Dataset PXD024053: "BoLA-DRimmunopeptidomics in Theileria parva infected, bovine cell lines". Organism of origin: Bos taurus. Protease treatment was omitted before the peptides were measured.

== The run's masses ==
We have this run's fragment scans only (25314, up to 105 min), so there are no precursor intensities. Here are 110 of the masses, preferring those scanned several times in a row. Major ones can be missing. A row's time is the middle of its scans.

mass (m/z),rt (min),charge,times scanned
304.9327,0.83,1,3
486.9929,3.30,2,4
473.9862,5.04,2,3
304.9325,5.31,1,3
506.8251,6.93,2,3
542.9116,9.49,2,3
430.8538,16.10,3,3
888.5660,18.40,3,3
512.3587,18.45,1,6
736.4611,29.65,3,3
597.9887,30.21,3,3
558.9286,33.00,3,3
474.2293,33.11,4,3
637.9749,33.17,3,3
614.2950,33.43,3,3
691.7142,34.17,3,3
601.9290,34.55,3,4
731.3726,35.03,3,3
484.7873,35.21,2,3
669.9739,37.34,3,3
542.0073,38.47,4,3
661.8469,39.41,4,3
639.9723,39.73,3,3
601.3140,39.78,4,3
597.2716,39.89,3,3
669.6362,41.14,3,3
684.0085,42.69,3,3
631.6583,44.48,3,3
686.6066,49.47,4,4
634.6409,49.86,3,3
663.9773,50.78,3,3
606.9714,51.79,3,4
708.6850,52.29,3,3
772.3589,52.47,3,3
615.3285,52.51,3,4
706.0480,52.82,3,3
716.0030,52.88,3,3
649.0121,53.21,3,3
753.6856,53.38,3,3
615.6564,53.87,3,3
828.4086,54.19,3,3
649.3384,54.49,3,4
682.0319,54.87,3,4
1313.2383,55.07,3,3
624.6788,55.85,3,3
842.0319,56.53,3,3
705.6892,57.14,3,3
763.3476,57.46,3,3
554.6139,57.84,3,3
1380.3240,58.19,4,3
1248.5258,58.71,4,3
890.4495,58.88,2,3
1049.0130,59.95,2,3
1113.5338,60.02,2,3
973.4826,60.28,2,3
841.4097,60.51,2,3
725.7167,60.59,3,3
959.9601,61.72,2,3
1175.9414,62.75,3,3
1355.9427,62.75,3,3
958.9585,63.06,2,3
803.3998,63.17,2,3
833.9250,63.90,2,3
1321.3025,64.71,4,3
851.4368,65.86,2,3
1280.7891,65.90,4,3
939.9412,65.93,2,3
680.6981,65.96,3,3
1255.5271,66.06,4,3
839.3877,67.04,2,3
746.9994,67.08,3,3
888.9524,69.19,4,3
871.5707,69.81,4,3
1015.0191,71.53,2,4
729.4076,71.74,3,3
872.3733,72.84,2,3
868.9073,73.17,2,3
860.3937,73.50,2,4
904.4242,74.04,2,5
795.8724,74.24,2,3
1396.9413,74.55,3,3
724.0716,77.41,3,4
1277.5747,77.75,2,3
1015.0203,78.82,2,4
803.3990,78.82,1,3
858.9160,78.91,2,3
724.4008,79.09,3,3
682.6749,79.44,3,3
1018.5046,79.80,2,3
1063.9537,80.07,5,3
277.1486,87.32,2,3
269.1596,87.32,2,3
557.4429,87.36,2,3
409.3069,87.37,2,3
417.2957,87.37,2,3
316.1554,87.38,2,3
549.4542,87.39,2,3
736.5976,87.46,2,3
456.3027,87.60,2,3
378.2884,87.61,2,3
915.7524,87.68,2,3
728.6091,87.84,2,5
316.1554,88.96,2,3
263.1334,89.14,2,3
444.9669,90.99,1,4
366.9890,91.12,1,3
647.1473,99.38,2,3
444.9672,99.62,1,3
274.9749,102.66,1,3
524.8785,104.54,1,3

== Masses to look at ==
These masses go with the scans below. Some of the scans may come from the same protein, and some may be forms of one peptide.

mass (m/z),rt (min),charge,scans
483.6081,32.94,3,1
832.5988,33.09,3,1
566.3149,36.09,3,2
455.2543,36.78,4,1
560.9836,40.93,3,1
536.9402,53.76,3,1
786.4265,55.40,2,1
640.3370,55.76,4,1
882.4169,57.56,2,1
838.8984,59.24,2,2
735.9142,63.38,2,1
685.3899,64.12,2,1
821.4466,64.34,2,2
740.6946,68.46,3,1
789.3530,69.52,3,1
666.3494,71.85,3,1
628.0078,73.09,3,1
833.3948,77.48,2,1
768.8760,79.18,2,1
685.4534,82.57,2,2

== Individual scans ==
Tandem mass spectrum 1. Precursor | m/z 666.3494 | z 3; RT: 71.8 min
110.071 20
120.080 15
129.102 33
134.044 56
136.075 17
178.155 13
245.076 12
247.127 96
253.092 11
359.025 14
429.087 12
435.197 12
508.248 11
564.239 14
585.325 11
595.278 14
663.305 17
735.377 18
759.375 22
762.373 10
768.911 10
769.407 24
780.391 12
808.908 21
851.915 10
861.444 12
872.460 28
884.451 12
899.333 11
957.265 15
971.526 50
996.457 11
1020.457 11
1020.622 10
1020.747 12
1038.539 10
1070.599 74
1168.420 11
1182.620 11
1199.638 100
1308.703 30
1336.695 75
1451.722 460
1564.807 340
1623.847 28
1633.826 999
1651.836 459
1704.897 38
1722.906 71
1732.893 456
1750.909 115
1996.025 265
Possible identities:
  NPDRYIIVVEHDLSVLD - high
Peaks accounted for: 110.071 immonium H; 134.044 y1; 136.075 immonium Y; 247.127 y2; 253.092 internal-HD; 435.197 internal-DRY; 759.375 b6; 780.391 y7-H2O; 872.460 b7; 971.526 b8; 1070.599 b9; 1182.620 b10-NH3; 1199.638 b10; 1308.703 a11; 1336.695 b11; 1451.722 b12; 1564.807 b13; 1623.847 a14; 1633.826 b14-H2O; 1651.836 b14; 1722.906 a15; 1732.893 b15-H2O; 1750.909 b15

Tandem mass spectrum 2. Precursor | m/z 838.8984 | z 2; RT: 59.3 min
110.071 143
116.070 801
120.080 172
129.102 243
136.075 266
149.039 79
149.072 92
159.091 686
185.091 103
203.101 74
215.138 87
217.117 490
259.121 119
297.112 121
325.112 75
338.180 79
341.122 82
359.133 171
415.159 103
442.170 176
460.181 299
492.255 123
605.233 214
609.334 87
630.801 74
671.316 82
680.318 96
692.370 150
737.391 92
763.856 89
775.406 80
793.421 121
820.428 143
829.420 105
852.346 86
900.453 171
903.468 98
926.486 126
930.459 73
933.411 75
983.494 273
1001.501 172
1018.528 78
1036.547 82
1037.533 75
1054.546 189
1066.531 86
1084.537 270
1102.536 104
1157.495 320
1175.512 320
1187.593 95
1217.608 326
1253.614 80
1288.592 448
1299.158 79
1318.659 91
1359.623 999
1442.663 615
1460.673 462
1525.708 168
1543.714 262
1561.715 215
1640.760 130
Possible identities:
  GDWTYQTVSHLATTP - high
Peaks accounted for: 110.071 immonium H; 116.070 y1; 136.075 immonium Y; 159.091 immonium W; 185.091 internal-TT-H2O; 203.101 internal-TT; 217.117 y2; 338.180 internal-SHL; 341.122 b3-H2O; 359.133 b3; 442.170 b4-H2O; 460.181 b4; 605.233 b5-H2O; 671.316 b12-H2O²⁺; 680.318 b12²⁺; 852.346 b7; 926.486 y9; 933.411 b8-H2O; 1036.547 y10-H2O; 1037.533 y10-NH3; 1054.546 y10; 1157.495 b10-H2O; 1175.512 b10; 1217.608 y11; 1288.592 b11; 1318.659 y12; 1359.623 b12; 1442.663 b13-H2O; 1460.673 b13; 1543.714 b14-H2O; 1561.715 b14

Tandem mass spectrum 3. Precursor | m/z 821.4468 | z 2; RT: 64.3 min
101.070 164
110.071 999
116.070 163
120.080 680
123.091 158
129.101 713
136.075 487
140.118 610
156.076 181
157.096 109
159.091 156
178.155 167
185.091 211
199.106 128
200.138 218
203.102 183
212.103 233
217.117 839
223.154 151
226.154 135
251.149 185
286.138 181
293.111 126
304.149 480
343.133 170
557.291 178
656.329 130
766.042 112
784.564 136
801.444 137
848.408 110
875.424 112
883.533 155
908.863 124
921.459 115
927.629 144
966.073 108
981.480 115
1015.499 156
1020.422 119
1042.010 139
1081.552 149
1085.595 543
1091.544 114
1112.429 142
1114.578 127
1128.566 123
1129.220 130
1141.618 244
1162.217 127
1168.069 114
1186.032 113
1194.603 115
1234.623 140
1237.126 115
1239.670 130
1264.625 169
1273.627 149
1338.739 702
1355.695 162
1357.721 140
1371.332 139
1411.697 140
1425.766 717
Possible identities:
  GNLPFIKLSDPGVSPT - fairly high
Peaks accounted for: 120.080 immonium F; 199.106 y2-H2O; 217.117 y2; 286.138 y3-H2O; 304.149 y3; 557.291 y6; 883.533 b8; 1085.595 b10; 1239.670 b12; 1338.739 b13; 1357.721 y13; 1425.766 b14

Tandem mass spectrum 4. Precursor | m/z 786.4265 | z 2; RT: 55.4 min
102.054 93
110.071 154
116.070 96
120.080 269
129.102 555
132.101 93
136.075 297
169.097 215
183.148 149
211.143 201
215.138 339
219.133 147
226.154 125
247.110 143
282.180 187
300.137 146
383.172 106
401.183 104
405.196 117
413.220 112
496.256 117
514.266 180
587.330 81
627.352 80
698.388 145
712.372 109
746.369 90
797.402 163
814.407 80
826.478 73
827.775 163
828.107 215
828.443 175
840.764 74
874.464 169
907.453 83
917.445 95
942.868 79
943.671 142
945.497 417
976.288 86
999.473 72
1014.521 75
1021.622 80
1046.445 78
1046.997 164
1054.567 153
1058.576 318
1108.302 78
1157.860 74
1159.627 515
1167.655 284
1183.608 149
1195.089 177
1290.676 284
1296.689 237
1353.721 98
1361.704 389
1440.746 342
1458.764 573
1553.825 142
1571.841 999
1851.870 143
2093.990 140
Possible identities:
  IPAMTIAKNAGVEGSL - high
Peaks accounted for: 102.054 immonium E; 132.101 y1; 169.097 internal-PA; 183.148 a2; 211.143 b2; 215.138 internal-TI; 219.133 y2; 282.180 b3; 300.137 internal-PAM; 401.183 internal-PAMT; 405.196 y4; 413.220 b4; 496.256 b5-H2O; 514.266 b5; 627.352 b6; 698.388 b7; 746.369 y8; 826.478 b8; 874.464 y9; 945.497 y10; 1058.576 y11; 1159.627 y12; 1167.655 b12; 1290.676 y13; 1296.689 b13; 1353.721 b14; 1361.704 y14; 1440.746 b15; 1458.764 y15; 1571.841 prec

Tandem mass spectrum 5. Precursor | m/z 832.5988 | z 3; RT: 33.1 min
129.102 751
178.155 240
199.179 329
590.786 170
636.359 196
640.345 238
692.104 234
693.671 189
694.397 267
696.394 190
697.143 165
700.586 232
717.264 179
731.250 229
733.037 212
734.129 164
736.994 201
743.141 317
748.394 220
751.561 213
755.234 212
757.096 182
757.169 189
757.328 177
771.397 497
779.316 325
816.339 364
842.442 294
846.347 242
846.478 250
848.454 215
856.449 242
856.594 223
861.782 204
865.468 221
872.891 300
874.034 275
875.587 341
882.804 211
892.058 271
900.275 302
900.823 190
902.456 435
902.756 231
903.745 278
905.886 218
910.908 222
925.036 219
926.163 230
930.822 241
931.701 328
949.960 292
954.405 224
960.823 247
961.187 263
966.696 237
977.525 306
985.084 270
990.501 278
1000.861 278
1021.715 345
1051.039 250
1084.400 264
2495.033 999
Possible identities: no reliable match

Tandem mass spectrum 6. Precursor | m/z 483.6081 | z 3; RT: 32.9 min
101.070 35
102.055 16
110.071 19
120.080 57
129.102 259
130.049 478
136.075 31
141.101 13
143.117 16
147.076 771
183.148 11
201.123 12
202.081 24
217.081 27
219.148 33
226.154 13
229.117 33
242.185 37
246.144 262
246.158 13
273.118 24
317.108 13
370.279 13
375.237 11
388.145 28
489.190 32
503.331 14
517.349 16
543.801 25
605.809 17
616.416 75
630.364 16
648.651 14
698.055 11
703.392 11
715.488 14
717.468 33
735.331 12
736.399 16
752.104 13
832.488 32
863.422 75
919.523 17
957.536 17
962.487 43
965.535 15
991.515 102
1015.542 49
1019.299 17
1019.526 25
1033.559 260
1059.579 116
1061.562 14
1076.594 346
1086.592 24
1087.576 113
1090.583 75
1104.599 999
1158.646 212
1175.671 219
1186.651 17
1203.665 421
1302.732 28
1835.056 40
Possible identities:
  IKKFVTDSNAVVQ - high
Peaks accounted for: 101.070 immonium Q; 120.080 immonium F; 130.049 y1-NH3; 147.076 y1; 201.123 internal-VT; 202.081 internal-SN; 217.081 internal-TD; 229.117 y2-NH3; 242.185 b2; 246.144 y2; 273.118 internal-SNA; 317.108 internal-DSN; 370.279 b3; 375.237 internal-KFV; 388.145 internal-DSNA; 503.331 internal-KKFV; 517.349 b4; 543.801 b10-H2O²⁺; 616.416 b5; 717.468 b6; 832.488 b7; 919.523 b8; 1015.542 b9-H2O; 1033.559 b9; 1086.592 b10-H2O; 1087.576 b10-NH3; 1104.599 b10; 1175.671 a11; 1186.651 b11-NH3; 1203.665 b11; 1302.732 b12

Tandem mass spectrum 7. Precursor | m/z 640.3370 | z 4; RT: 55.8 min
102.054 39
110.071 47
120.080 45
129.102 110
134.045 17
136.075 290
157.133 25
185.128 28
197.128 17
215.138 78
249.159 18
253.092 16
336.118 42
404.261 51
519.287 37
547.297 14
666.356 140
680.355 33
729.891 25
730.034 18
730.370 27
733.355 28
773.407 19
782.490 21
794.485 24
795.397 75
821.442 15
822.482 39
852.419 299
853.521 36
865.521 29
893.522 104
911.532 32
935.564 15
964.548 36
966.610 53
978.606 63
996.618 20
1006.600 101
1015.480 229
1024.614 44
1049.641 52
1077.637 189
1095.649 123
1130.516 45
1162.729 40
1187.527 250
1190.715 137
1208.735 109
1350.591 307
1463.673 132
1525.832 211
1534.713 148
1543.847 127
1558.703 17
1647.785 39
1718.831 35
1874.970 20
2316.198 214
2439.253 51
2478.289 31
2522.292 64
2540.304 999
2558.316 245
Possible identities: no peptide assigned

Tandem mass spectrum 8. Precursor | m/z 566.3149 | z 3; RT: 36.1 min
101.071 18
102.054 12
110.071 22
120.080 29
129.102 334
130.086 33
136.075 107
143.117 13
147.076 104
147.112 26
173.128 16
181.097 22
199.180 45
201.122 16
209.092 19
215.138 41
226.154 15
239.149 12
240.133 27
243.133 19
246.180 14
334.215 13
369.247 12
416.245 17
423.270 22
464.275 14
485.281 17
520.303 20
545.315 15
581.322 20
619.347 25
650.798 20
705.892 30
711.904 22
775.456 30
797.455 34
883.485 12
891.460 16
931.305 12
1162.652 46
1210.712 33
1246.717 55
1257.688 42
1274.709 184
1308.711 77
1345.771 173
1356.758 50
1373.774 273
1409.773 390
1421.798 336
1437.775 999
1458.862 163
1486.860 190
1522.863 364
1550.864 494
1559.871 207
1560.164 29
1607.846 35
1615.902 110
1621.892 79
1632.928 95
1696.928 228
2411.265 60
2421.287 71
Possible identities:
  M[Oxidation]KLFRAQRNLYIAG - high
Peaks accounted for: 101.071 immonium Q; 120.080 immonium F; 136.075 immonium Y; 147.076 y2; 581.322 b9²⁺; 775.456 y13²⁺; 1210.712 b10-CH4SO; 1246.717 a10; 1257.688 b10-NH3; 1274.709 b10; 1308.711 y11; 1373.774 b11-CH4SO; 1409.773 a11; 1421.798 y12; 1437.775 b11; 1486.860 b12-CH4SO; 1522.863 a12; 1550.864 b12; 1621.892 b13; 1696.928 prec

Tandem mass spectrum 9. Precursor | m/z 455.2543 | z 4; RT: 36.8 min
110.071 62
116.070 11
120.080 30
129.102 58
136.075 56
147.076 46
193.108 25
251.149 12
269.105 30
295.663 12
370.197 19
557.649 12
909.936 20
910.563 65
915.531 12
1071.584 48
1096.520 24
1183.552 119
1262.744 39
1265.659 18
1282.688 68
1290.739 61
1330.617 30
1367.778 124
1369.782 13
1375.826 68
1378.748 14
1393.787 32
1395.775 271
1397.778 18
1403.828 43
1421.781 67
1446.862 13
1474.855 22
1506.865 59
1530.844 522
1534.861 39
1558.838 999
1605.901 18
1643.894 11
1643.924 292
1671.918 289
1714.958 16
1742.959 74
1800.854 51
Compared with scan 8, the neutral mass is about 121.07 Da heavier. The peaks in common include scan 8's y2 and y12. Shifted by that mass: scan 8's b10 to 1395.775 (b11 here), b11 to 1558.838 (b12 here), b12 to 1671.918 (b13 here), b13 to 1742.959 (b14 here).
Possible identities:
  HMKLFRAQRNLYIAG - high
Peaks accounted for: 110.071 immonium H; 120.080 immonium F; 136.075 immonium Y; 147.076 y2; 269.105 b2; 1265.659 b10-NH3; 1282.688 b10; 1367.778 a11; 1378.748 b11-NH3; 1395.775 b11; 1421.781 y12; 1530.844 a12; 1558.838 b12; 1643.924 a13; 1671.918 b13; 1714.958 a14; 1742.959 b14

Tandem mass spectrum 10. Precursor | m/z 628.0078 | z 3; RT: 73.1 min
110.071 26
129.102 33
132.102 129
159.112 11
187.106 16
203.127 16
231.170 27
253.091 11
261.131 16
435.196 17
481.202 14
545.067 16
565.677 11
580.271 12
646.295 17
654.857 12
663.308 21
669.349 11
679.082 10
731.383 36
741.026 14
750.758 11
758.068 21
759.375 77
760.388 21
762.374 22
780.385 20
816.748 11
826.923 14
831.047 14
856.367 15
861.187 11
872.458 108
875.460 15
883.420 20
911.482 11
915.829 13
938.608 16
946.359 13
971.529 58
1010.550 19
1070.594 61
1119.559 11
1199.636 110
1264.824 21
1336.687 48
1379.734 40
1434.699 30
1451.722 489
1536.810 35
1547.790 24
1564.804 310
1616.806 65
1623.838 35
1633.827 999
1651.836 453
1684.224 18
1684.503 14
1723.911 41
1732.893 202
Against scan 1, this peptide measures about 115.02 Da lighter. The peaks in common include scan 1's b7, b8, b9, b10, b11, b12, b13 and b14. Shifted by that mass: scan 1's y2 to 132.102 (y1 here).
Possible identities:
  NPDRYIIVVEHDLSVL - high
Peaks accounted for: 110.071 immonium H; 132.102 y1; 159.112 internal-SV-CO; 187.106 internal-SV; 231.170 y2; 253.091 internal-HD; 435.196 internal-DRY; 481.202 internal-VEHD; 646.295 b5; 731.383 a6; 759.375 b6; 872.458 b7; 911.482 y8; 971.529 b8; 1010.550 y9; 1070.594 b9; 1199.636 b10; 1336.687 b11; 1434.699 b12-NH3; 1451.722 b12; 1536.810 a13; 1547.790 b13-NH3; 1564.804 b13; 1623.838 a14; 1633.827 b14-H2O; 1651.836 b14; 1732.893 b15-H2O

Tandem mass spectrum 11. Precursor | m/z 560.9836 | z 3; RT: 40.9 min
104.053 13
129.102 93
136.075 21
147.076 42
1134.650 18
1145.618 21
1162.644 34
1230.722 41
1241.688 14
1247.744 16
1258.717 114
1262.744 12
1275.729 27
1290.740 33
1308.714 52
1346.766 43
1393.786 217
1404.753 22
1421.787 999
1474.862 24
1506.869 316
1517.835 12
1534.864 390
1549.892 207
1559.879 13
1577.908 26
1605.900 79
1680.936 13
Compared with scan 8, this peptide measures about 15.99 Da lighter. The peaks in common include that scan's y2 and y11. Moved by the same mass: that scan's b10 to 1258.717, b11 to 1421.787, b12 to 1534.864, b13 to 1605.900.
Possible identities:
  MKLFRAQRNLYIAG - high
Peaks accounted for: 104.053 immonium M; 136.075 immonium Y; 147.076 y2; 1230.722 a10; 1241.688 b10-NH3; 1258.717 b10; 1308.714 y11; 1393.786 a11; 1404.753 b11-NH3; 1421.787 b11; 1506.869 a12; 1517.835 b12-NH3; 1534.864 b12; 1549.892 y13; 1577.908 a13; 1605.900 b13; 1680.936 prec

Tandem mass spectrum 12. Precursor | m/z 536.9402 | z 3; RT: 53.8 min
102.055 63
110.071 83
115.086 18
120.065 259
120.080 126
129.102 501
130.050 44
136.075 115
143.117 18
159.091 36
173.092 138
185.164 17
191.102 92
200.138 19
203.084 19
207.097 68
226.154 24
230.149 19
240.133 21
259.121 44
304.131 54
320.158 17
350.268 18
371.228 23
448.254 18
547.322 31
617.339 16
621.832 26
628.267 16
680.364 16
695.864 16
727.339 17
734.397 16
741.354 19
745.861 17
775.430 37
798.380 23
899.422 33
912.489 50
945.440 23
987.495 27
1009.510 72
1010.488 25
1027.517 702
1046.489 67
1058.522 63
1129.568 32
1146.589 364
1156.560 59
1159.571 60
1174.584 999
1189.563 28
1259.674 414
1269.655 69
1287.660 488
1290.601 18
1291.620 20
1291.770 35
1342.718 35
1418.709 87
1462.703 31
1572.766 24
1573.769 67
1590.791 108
Possible identities:
  KTAFVVEHDFIMAT - high
Peaks accounted for: 102.055 y1-H2O; 110.071 immonium H; 120.065 y1; 120.080 immonium F; 173.092 y2-H2O; 191.102 y2; 203.084 internal-MA; 230.149 b2; 304.131 y3-H2O; 320.158 internal-TAF; 448.254 b4; 547.322 b5; 775.430 b7; 912.489 b8; 1009.510 b9-H2O; 1010.488 b9-NH3; 1027.517 b9; 1146.589 a10; 1174.584 b10; 1259.674 a11; 1269.655 b11-H2O; 1287.660 b11; 1418.709 b12; 1462.703 y13-H2O

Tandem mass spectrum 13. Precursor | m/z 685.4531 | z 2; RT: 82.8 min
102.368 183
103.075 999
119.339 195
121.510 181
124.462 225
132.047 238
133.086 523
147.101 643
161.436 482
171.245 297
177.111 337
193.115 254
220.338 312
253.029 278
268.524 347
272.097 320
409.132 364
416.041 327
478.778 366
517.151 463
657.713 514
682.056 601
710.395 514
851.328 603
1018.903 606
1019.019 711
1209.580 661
Possible identities: no confident match

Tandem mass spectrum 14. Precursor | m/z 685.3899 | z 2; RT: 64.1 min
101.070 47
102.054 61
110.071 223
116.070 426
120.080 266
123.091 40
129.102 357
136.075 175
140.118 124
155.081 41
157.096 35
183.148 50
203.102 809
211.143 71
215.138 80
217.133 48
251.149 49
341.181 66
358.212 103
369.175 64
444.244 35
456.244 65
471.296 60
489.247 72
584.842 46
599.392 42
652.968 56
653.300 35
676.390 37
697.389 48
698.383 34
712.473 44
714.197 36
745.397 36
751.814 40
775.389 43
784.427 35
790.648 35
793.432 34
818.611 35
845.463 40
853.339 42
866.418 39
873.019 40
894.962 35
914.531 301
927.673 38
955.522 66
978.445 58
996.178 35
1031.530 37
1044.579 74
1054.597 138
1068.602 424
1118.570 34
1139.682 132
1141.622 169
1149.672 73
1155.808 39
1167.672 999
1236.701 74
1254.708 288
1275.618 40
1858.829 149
Possible identities:
  LPFIKLSDPGVSP - high
Peaks accounted for: 116.070 y1; 120.080 immonium F; 129.102 internal-GV-CO; 155.081 internal-PG; 157.096 internal-GV; 183.148 a2; 203.102 y2; 211.143 b2; 341.181 y4-H2O; 358.212 b3; 369.175 internal-DPGV; 444.244 internal-KLSD; 456.244 y5; 471.296 b4; 599.392 b5; 712.473 b6; 914.531 b8; 1068.602 b10; 1139.682 a11; 1141.622 y11-H2O; 1149.672 b11-H2O; 1167.672 b11; 1236.701 b12-H2O; 1254.708 b12

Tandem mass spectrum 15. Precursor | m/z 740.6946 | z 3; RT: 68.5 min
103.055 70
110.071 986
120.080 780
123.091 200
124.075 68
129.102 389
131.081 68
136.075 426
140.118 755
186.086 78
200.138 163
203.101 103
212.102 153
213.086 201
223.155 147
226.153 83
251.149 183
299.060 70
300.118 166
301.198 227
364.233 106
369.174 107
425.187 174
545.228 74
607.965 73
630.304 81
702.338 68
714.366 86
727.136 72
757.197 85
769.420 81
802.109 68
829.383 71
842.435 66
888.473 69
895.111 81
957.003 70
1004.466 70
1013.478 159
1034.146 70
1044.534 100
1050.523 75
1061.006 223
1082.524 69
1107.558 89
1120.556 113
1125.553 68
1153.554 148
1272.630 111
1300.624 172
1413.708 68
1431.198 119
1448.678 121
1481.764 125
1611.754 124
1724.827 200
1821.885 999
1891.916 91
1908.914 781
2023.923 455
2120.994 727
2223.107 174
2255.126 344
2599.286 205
Possible identities:
  VPDSPLYNFIRDGELQYHG - fairly high
Peaks accounted for: 110.071 immonium H; 120.080 immonium F; 136.075 immonium Y; 213.086 internal-PD; 300.118 internal-PDS; 1061.006 y18²⁺; 1448.678 y12; 1611.754 y13; 1724.827 y14; 1821.885 y15; 1891.916 y16-NH3; 1908.914 y16; 2023.923 y17; 2120.994 y18

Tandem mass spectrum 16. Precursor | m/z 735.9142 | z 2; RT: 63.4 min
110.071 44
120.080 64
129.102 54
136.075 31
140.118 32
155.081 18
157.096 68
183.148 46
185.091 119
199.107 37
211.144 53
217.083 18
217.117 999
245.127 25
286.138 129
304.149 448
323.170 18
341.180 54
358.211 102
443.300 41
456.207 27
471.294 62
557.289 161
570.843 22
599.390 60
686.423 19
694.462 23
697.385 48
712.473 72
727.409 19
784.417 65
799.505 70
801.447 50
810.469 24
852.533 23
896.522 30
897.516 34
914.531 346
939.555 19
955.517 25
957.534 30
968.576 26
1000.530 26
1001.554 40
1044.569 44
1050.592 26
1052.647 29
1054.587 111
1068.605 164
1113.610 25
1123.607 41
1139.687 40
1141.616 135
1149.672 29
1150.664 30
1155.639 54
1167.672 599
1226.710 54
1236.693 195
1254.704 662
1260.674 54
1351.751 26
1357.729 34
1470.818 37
Against scan 14, the neutral mass is about 101.05 Da heavier. Shared peaks include scan 14's b3, b4, b5, b6, b8, b10, b11 and b12. Moved by the same mass: scan 14's y1 to 217.117 (y2 here), y2 to 304.149 (y3 here), y5 to 557.289 (y6 here).
Possible identities:
  LPFIKLSDPGVSPT - high
Peaks accounted for: 120.080 immonium F; 129.102 internal-GV-CO; 155.081 internal-PG; 157.096 internal-GV; 183.148 a2; 185.091 internal-SP; 199.107 y2-H2O; 211.144 b2; 217.117 y2; 245.127 internal-PF; 286.138 y3-H2O; 304.149 y3; 341.180 internal-PGVS; 358.211 b3; 443.300 a4; 471.294 b4; 557.289 y6; 599.390 b5; 686.423 internal-PFIKLS; 694.462 b6-H2O; 712.473 b6; 799.505 b7; 896.522 b8-H2O; 914.531 b8; 1000.530 y10; 1050.592 b10-H2O; 1068.605 b10; 1113.610 y11; 1149.672 b11-H2O; 1167.672 b11; 1226.710 a12; 1236.693 b12-H2O; 1254.704 b12; 1260.674 y12; 1351.751 b13; 1357.729 y13; 1470.818 prec

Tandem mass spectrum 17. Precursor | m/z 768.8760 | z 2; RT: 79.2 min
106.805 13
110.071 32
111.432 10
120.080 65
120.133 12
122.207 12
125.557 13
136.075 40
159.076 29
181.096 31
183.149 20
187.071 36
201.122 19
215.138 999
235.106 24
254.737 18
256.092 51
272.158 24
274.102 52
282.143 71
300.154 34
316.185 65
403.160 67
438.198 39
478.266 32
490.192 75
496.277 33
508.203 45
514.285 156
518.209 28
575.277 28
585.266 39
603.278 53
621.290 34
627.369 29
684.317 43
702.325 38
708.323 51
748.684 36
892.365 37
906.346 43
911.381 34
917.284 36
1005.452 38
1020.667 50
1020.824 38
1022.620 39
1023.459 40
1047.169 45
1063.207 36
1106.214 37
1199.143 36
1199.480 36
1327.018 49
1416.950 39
Possible identities:
  DASFSISSDLPTTPV - high
Peaks accounted for: 120.080 immonium F; 159.076 a2; 187.071 b2; 201.122 internal-SI; 215.138 y2; 235.106 internal-SF; 256.092 b3-H2O; 274.102 b3; 282.143 internal-PTT-H2O; 300.154 internal-PTT; 316.185 y3; 403.160 b4-H2O; 490.192 b5-H2O; 496.277 y5-H2O; 508.203 b5; 514.285 y5; 603.278 b6-H2O; 621.290 b6; 627.369 y6; 708.323 b7; 892.365 b9-H2O; 1005.452 b10-H2O; 1023.459 b10

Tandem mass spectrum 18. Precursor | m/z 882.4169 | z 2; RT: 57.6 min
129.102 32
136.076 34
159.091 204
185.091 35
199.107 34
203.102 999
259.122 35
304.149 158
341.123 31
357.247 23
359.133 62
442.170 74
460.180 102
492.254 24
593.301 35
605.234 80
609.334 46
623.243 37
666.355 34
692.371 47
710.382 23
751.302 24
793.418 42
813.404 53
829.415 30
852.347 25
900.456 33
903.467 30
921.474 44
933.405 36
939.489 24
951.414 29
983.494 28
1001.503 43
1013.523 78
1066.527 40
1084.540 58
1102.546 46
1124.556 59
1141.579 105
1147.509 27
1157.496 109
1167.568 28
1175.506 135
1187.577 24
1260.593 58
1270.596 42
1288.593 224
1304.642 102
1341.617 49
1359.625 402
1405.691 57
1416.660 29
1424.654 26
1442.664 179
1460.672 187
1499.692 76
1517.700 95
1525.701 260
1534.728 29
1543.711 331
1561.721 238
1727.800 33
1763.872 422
Against scan 2, the neutral mass is about 87.04 Da heavier. Recurring here: that scan's b3, b4, b7, b10, b11, b12, b13 and b14. Shifted by that mass: scan 2's y1 to 203.102 (y2 here), y2 to 304.149 (y3 here), y9 to 1013.523 (y10 here), y10 to 1141.579 (y11 here), y11 to 1304.642 (y12 here).
Possible identities:
  GDWTYQTVSHLATTPS - high
Peaks accounted for: 136.076 immonium Y; 159.091 immonium W; 185.091 y2-H2O; 199.107 internal-TP; 203.102 y2; 304.149 y3; 341.123 b3-H2O; 359.133 b3; 442.170 b4-H2O; 460.180 b4; 605.234 b5-H2O; 623.243 b5; 751.302 b6; 813.404 y8; 852.347 b7; 933.405 b8-H2O; 951.414 b8; 1013.523 y10; 1124.556 y11-NH3; 1141.579 y11; 1147.509 a10; 1157.496 b10-H2O; 1175.506 b10; 1260.593 a11; 1288.593 b11; 1304.642 y12; 1341.617 b12-H2O; 1359.625 b12; 1405.691 y13; 1442.664 b13-H2O; 1460.672 b13; 1543.711 b14-H2O; 1561.721 b14

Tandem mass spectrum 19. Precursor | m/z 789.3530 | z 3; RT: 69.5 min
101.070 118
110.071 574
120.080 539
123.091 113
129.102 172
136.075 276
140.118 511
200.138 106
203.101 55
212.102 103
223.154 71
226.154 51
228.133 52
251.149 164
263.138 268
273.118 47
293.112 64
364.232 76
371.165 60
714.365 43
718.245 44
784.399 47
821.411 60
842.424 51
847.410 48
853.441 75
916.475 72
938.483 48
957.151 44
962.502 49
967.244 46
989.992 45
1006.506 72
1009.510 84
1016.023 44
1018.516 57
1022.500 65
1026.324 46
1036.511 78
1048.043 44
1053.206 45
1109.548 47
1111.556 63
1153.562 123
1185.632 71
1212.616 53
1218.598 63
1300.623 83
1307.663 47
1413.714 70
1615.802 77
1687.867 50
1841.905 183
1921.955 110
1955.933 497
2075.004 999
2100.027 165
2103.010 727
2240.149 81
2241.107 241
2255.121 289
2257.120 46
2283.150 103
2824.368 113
Possible identities: no reliable match

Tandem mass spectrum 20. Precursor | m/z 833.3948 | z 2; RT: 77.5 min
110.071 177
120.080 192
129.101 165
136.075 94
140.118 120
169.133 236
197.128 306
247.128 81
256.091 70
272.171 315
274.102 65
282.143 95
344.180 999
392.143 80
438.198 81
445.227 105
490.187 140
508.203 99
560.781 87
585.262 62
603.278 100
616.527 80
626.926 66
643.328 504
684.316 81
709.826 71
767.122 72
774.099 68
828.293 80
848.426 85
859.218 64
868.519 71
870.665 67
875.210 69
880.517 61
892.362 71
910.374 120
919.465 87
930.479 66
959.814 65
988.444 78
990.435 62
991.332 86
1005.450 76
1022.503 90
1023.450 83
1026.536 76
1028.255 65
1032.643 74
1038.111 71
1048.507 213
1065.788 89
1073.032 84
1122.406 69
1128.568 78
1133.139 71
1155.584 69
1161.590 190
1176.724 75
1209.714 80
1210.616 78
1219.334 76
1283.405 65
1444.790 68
Against scan 17, this peptide measures about 129.04 Da heavier. Shared peaks include scan 17's b3, b5 and b10. Shifted by that mass: scan 17's y2 to 344.180 (y3 here), y3 to 445.227 (y4 here), y5 to 643.328 (y6 here).
Possible identities:
  DASFSISSDLPTTPVE - fairly high
Peaks accounted for: 120.080 immonium F; 247.128 y2; 256.091 b3-H2O; 274.102 b3; 344.180 y3; 445.227 y4; 490.187 b5-H2O; 508.203 b5; 603.278 b6-H2O; 643.328 y6; 892.362 b9-H2O; 910.374 b9; 1005.450 b10-H2O; 1023.450 b10

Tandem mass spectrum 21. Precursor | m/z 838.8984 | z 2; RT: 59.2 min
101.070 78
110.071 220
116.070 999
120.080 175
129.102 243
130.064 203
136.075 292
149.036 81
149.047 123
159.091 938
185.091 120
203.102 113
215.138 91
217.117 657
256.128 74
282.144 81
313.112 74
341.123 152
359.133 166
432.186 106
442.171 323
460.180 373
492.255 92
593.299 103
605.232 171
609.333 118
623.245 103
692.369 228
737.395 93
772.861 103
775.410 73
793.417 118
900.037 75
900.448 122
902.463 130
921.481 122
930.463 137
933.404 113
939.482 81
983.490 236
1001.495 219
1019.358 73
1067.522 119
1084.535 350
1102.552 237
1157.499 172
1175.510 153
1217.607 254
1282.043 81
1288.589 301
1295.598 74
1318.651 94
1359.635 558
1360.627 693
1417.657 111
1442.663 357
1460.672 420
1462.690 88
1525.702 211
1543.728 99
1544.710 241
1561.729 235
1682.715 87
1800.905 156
Same precursor as scan 2 and at about the same time. Recurring here: scan 2's b11, b12, b13, b14, y1, y2, y11 and y12.
Possible identities:
  GDWTYQTVSHLATTP - high
Peaks accounted for: 101.070 immonium Q; 110.071 immonium H; 116.070 y1; 136.075 immonium Y; 159.091 immonium W; 185.091 internal-TT-H2O; 203.102 internal-TT; 217.117 y2; 341.123 b3-H2O; 359.133 b3; 432.186 a4; 442.171 b4-H2O; 460.180 b4; 605.232 b5-H2O; 623.245 b5; 772.861 b14-NH3²⁺; 933.404 b8-H2O; 1157.499 b10-H2O; 1175.510 b10; 1217.607 y11; 1288.589 b11; 1318.651 y12; 1359.635 b12; 1442.663 b13-H2O; 1460.672 b13; 1543.728 b14-H2O; 1544.710 b14-NH3; 1561.729 b14

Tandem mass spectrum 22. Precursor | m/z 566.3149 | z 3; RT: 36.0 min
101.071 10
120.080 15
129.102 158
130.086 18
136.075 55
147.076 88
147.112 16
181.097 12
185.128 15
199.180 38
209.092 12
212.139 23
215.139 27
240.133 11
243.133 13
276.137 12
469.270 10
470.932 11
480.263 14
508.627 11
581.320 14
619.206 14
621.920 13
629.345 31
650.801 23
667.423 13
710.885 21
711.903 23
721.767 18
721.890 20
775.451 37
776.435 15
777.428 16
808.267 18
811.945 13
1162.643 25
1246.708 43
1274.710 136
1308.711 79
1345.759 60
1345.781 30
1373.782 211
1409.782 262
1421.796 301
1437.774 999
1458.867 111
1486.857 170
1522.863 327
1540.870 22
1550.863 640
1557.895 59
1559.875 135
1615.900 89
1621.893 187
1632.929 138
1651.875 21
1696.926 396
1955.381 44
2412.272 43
The same precursor as scan 8 and at about the same time. The peaks in common include that scan's b10, b11, b12, b13, y2, y11, y12 and y13²⁺.
Possible identities:
  M[Oxidation]KLFRAQRNLYIAG - high
Peaks accounted for: 101.071 immonium Q; 120.080 immonium F; 136.075 immonium Y; 147.076 y2; 185.128 internal-IA; 212.139 b2-CH4SO; 276.137 b2; 581.320 b9²⁺; 629.345 b10-NH3²⁺; 775.451 y13²⁺; 1246.708 a10; 1274.710 b10; 1308.711 y11; 1373.782 b11-CH4SO; 1409.782 a11; 1421.796 y12; 1437.774 b11; 1486.857 b12-CH4SO; 1522.863 a12; 1550.863 b12; 1557.895 b13-CH4SO; 1621.893 b13; 1696.926 prec

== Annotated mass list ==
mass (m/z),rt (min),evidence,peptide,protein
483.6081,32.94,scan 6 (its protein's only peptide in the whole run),IKKFVTDSNAVVQ,CKAP5 (rests on one peptide)
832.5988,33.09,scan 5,unknown,-
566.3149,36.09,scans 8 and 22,M[Oxidation]KLFRAQRNLYIAG,BCAP31
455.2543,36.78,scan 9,HMKLFRAQRNLYIAG,BCAP31
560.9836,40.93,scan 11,MKLFRAQRNLYIAG,BCAP31
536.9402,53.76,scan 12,KTAFVVEHDFIMAT,ABCE1
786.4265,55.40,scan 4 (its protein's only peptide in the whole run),IPAMTIAKNAGVEGSL,HSPD1 (rests on one peptide)
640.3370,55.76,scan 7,unknown,-
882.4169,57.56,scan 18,GDWTYQTVSHLATTPS,BOLA-DMB
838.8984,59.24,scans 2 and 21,GDWTYQTVSHLATTP,BOLA-DMB
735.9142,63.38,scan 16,LPFIKLSDPGVSPT,JAK3
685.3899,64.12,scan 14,LPFIKLSDPGVSP,JAK3
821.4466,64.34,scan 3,GNLPFIKLSDPGVSPT,JAK3
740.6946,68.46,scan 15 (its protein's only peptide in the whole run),VPDSPLYNFIRDGELQYHG,ANGEL1 (rests on one peptide)
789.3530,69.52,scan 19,unknown,-
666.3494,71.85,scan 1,NPDRYIIVVEHDLSVLD,ABCE1
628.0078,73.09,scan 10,NPDRYIIVVEHDLSVL,ABCE1
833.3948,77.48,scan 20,DASFSISSDLPTTPVE,CDC25C
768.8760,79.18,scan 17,DASFSISSDLPTTPV,CDC25C
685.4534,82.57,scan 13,"likely a PEG-type polymer or detergent, in a series 44.026 Da apart in neutral mass",-

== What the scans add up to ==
- Scans 1, 10 and 12: 3 peptides of ATP-binding cassette sub-family E member 1 (ABCE1, A4IFE6). These scans cover residues 264-280 and 513-526 of its 599 residues.
- Scans 2, 18 and 21: 2 peptides of Major histocompatibility complex, class II, DM beta (BOLA-DMB, A0AAA9T635). These scans cover residues 170-185 of its 304 residues.
- Scans 3, 14 and 16: 3 peptides of Tyrosine-protein kinase (JAK3, E1BEL4). These scans cover residues 662-677 of its 1104 residues.
- Scans 8, 9, 11 and 22: 2 peptides of B-cell receptor-associated protein (BCAP31, Q5E9F1). These scans cover residues 93-107 of its 245 residues.
- Scans 17 and 20: 2 peptides of M-phase inducer phosphatase 3 (CDC25C, A5D7P0). These scans cover residues 36-51 of its 477 residues.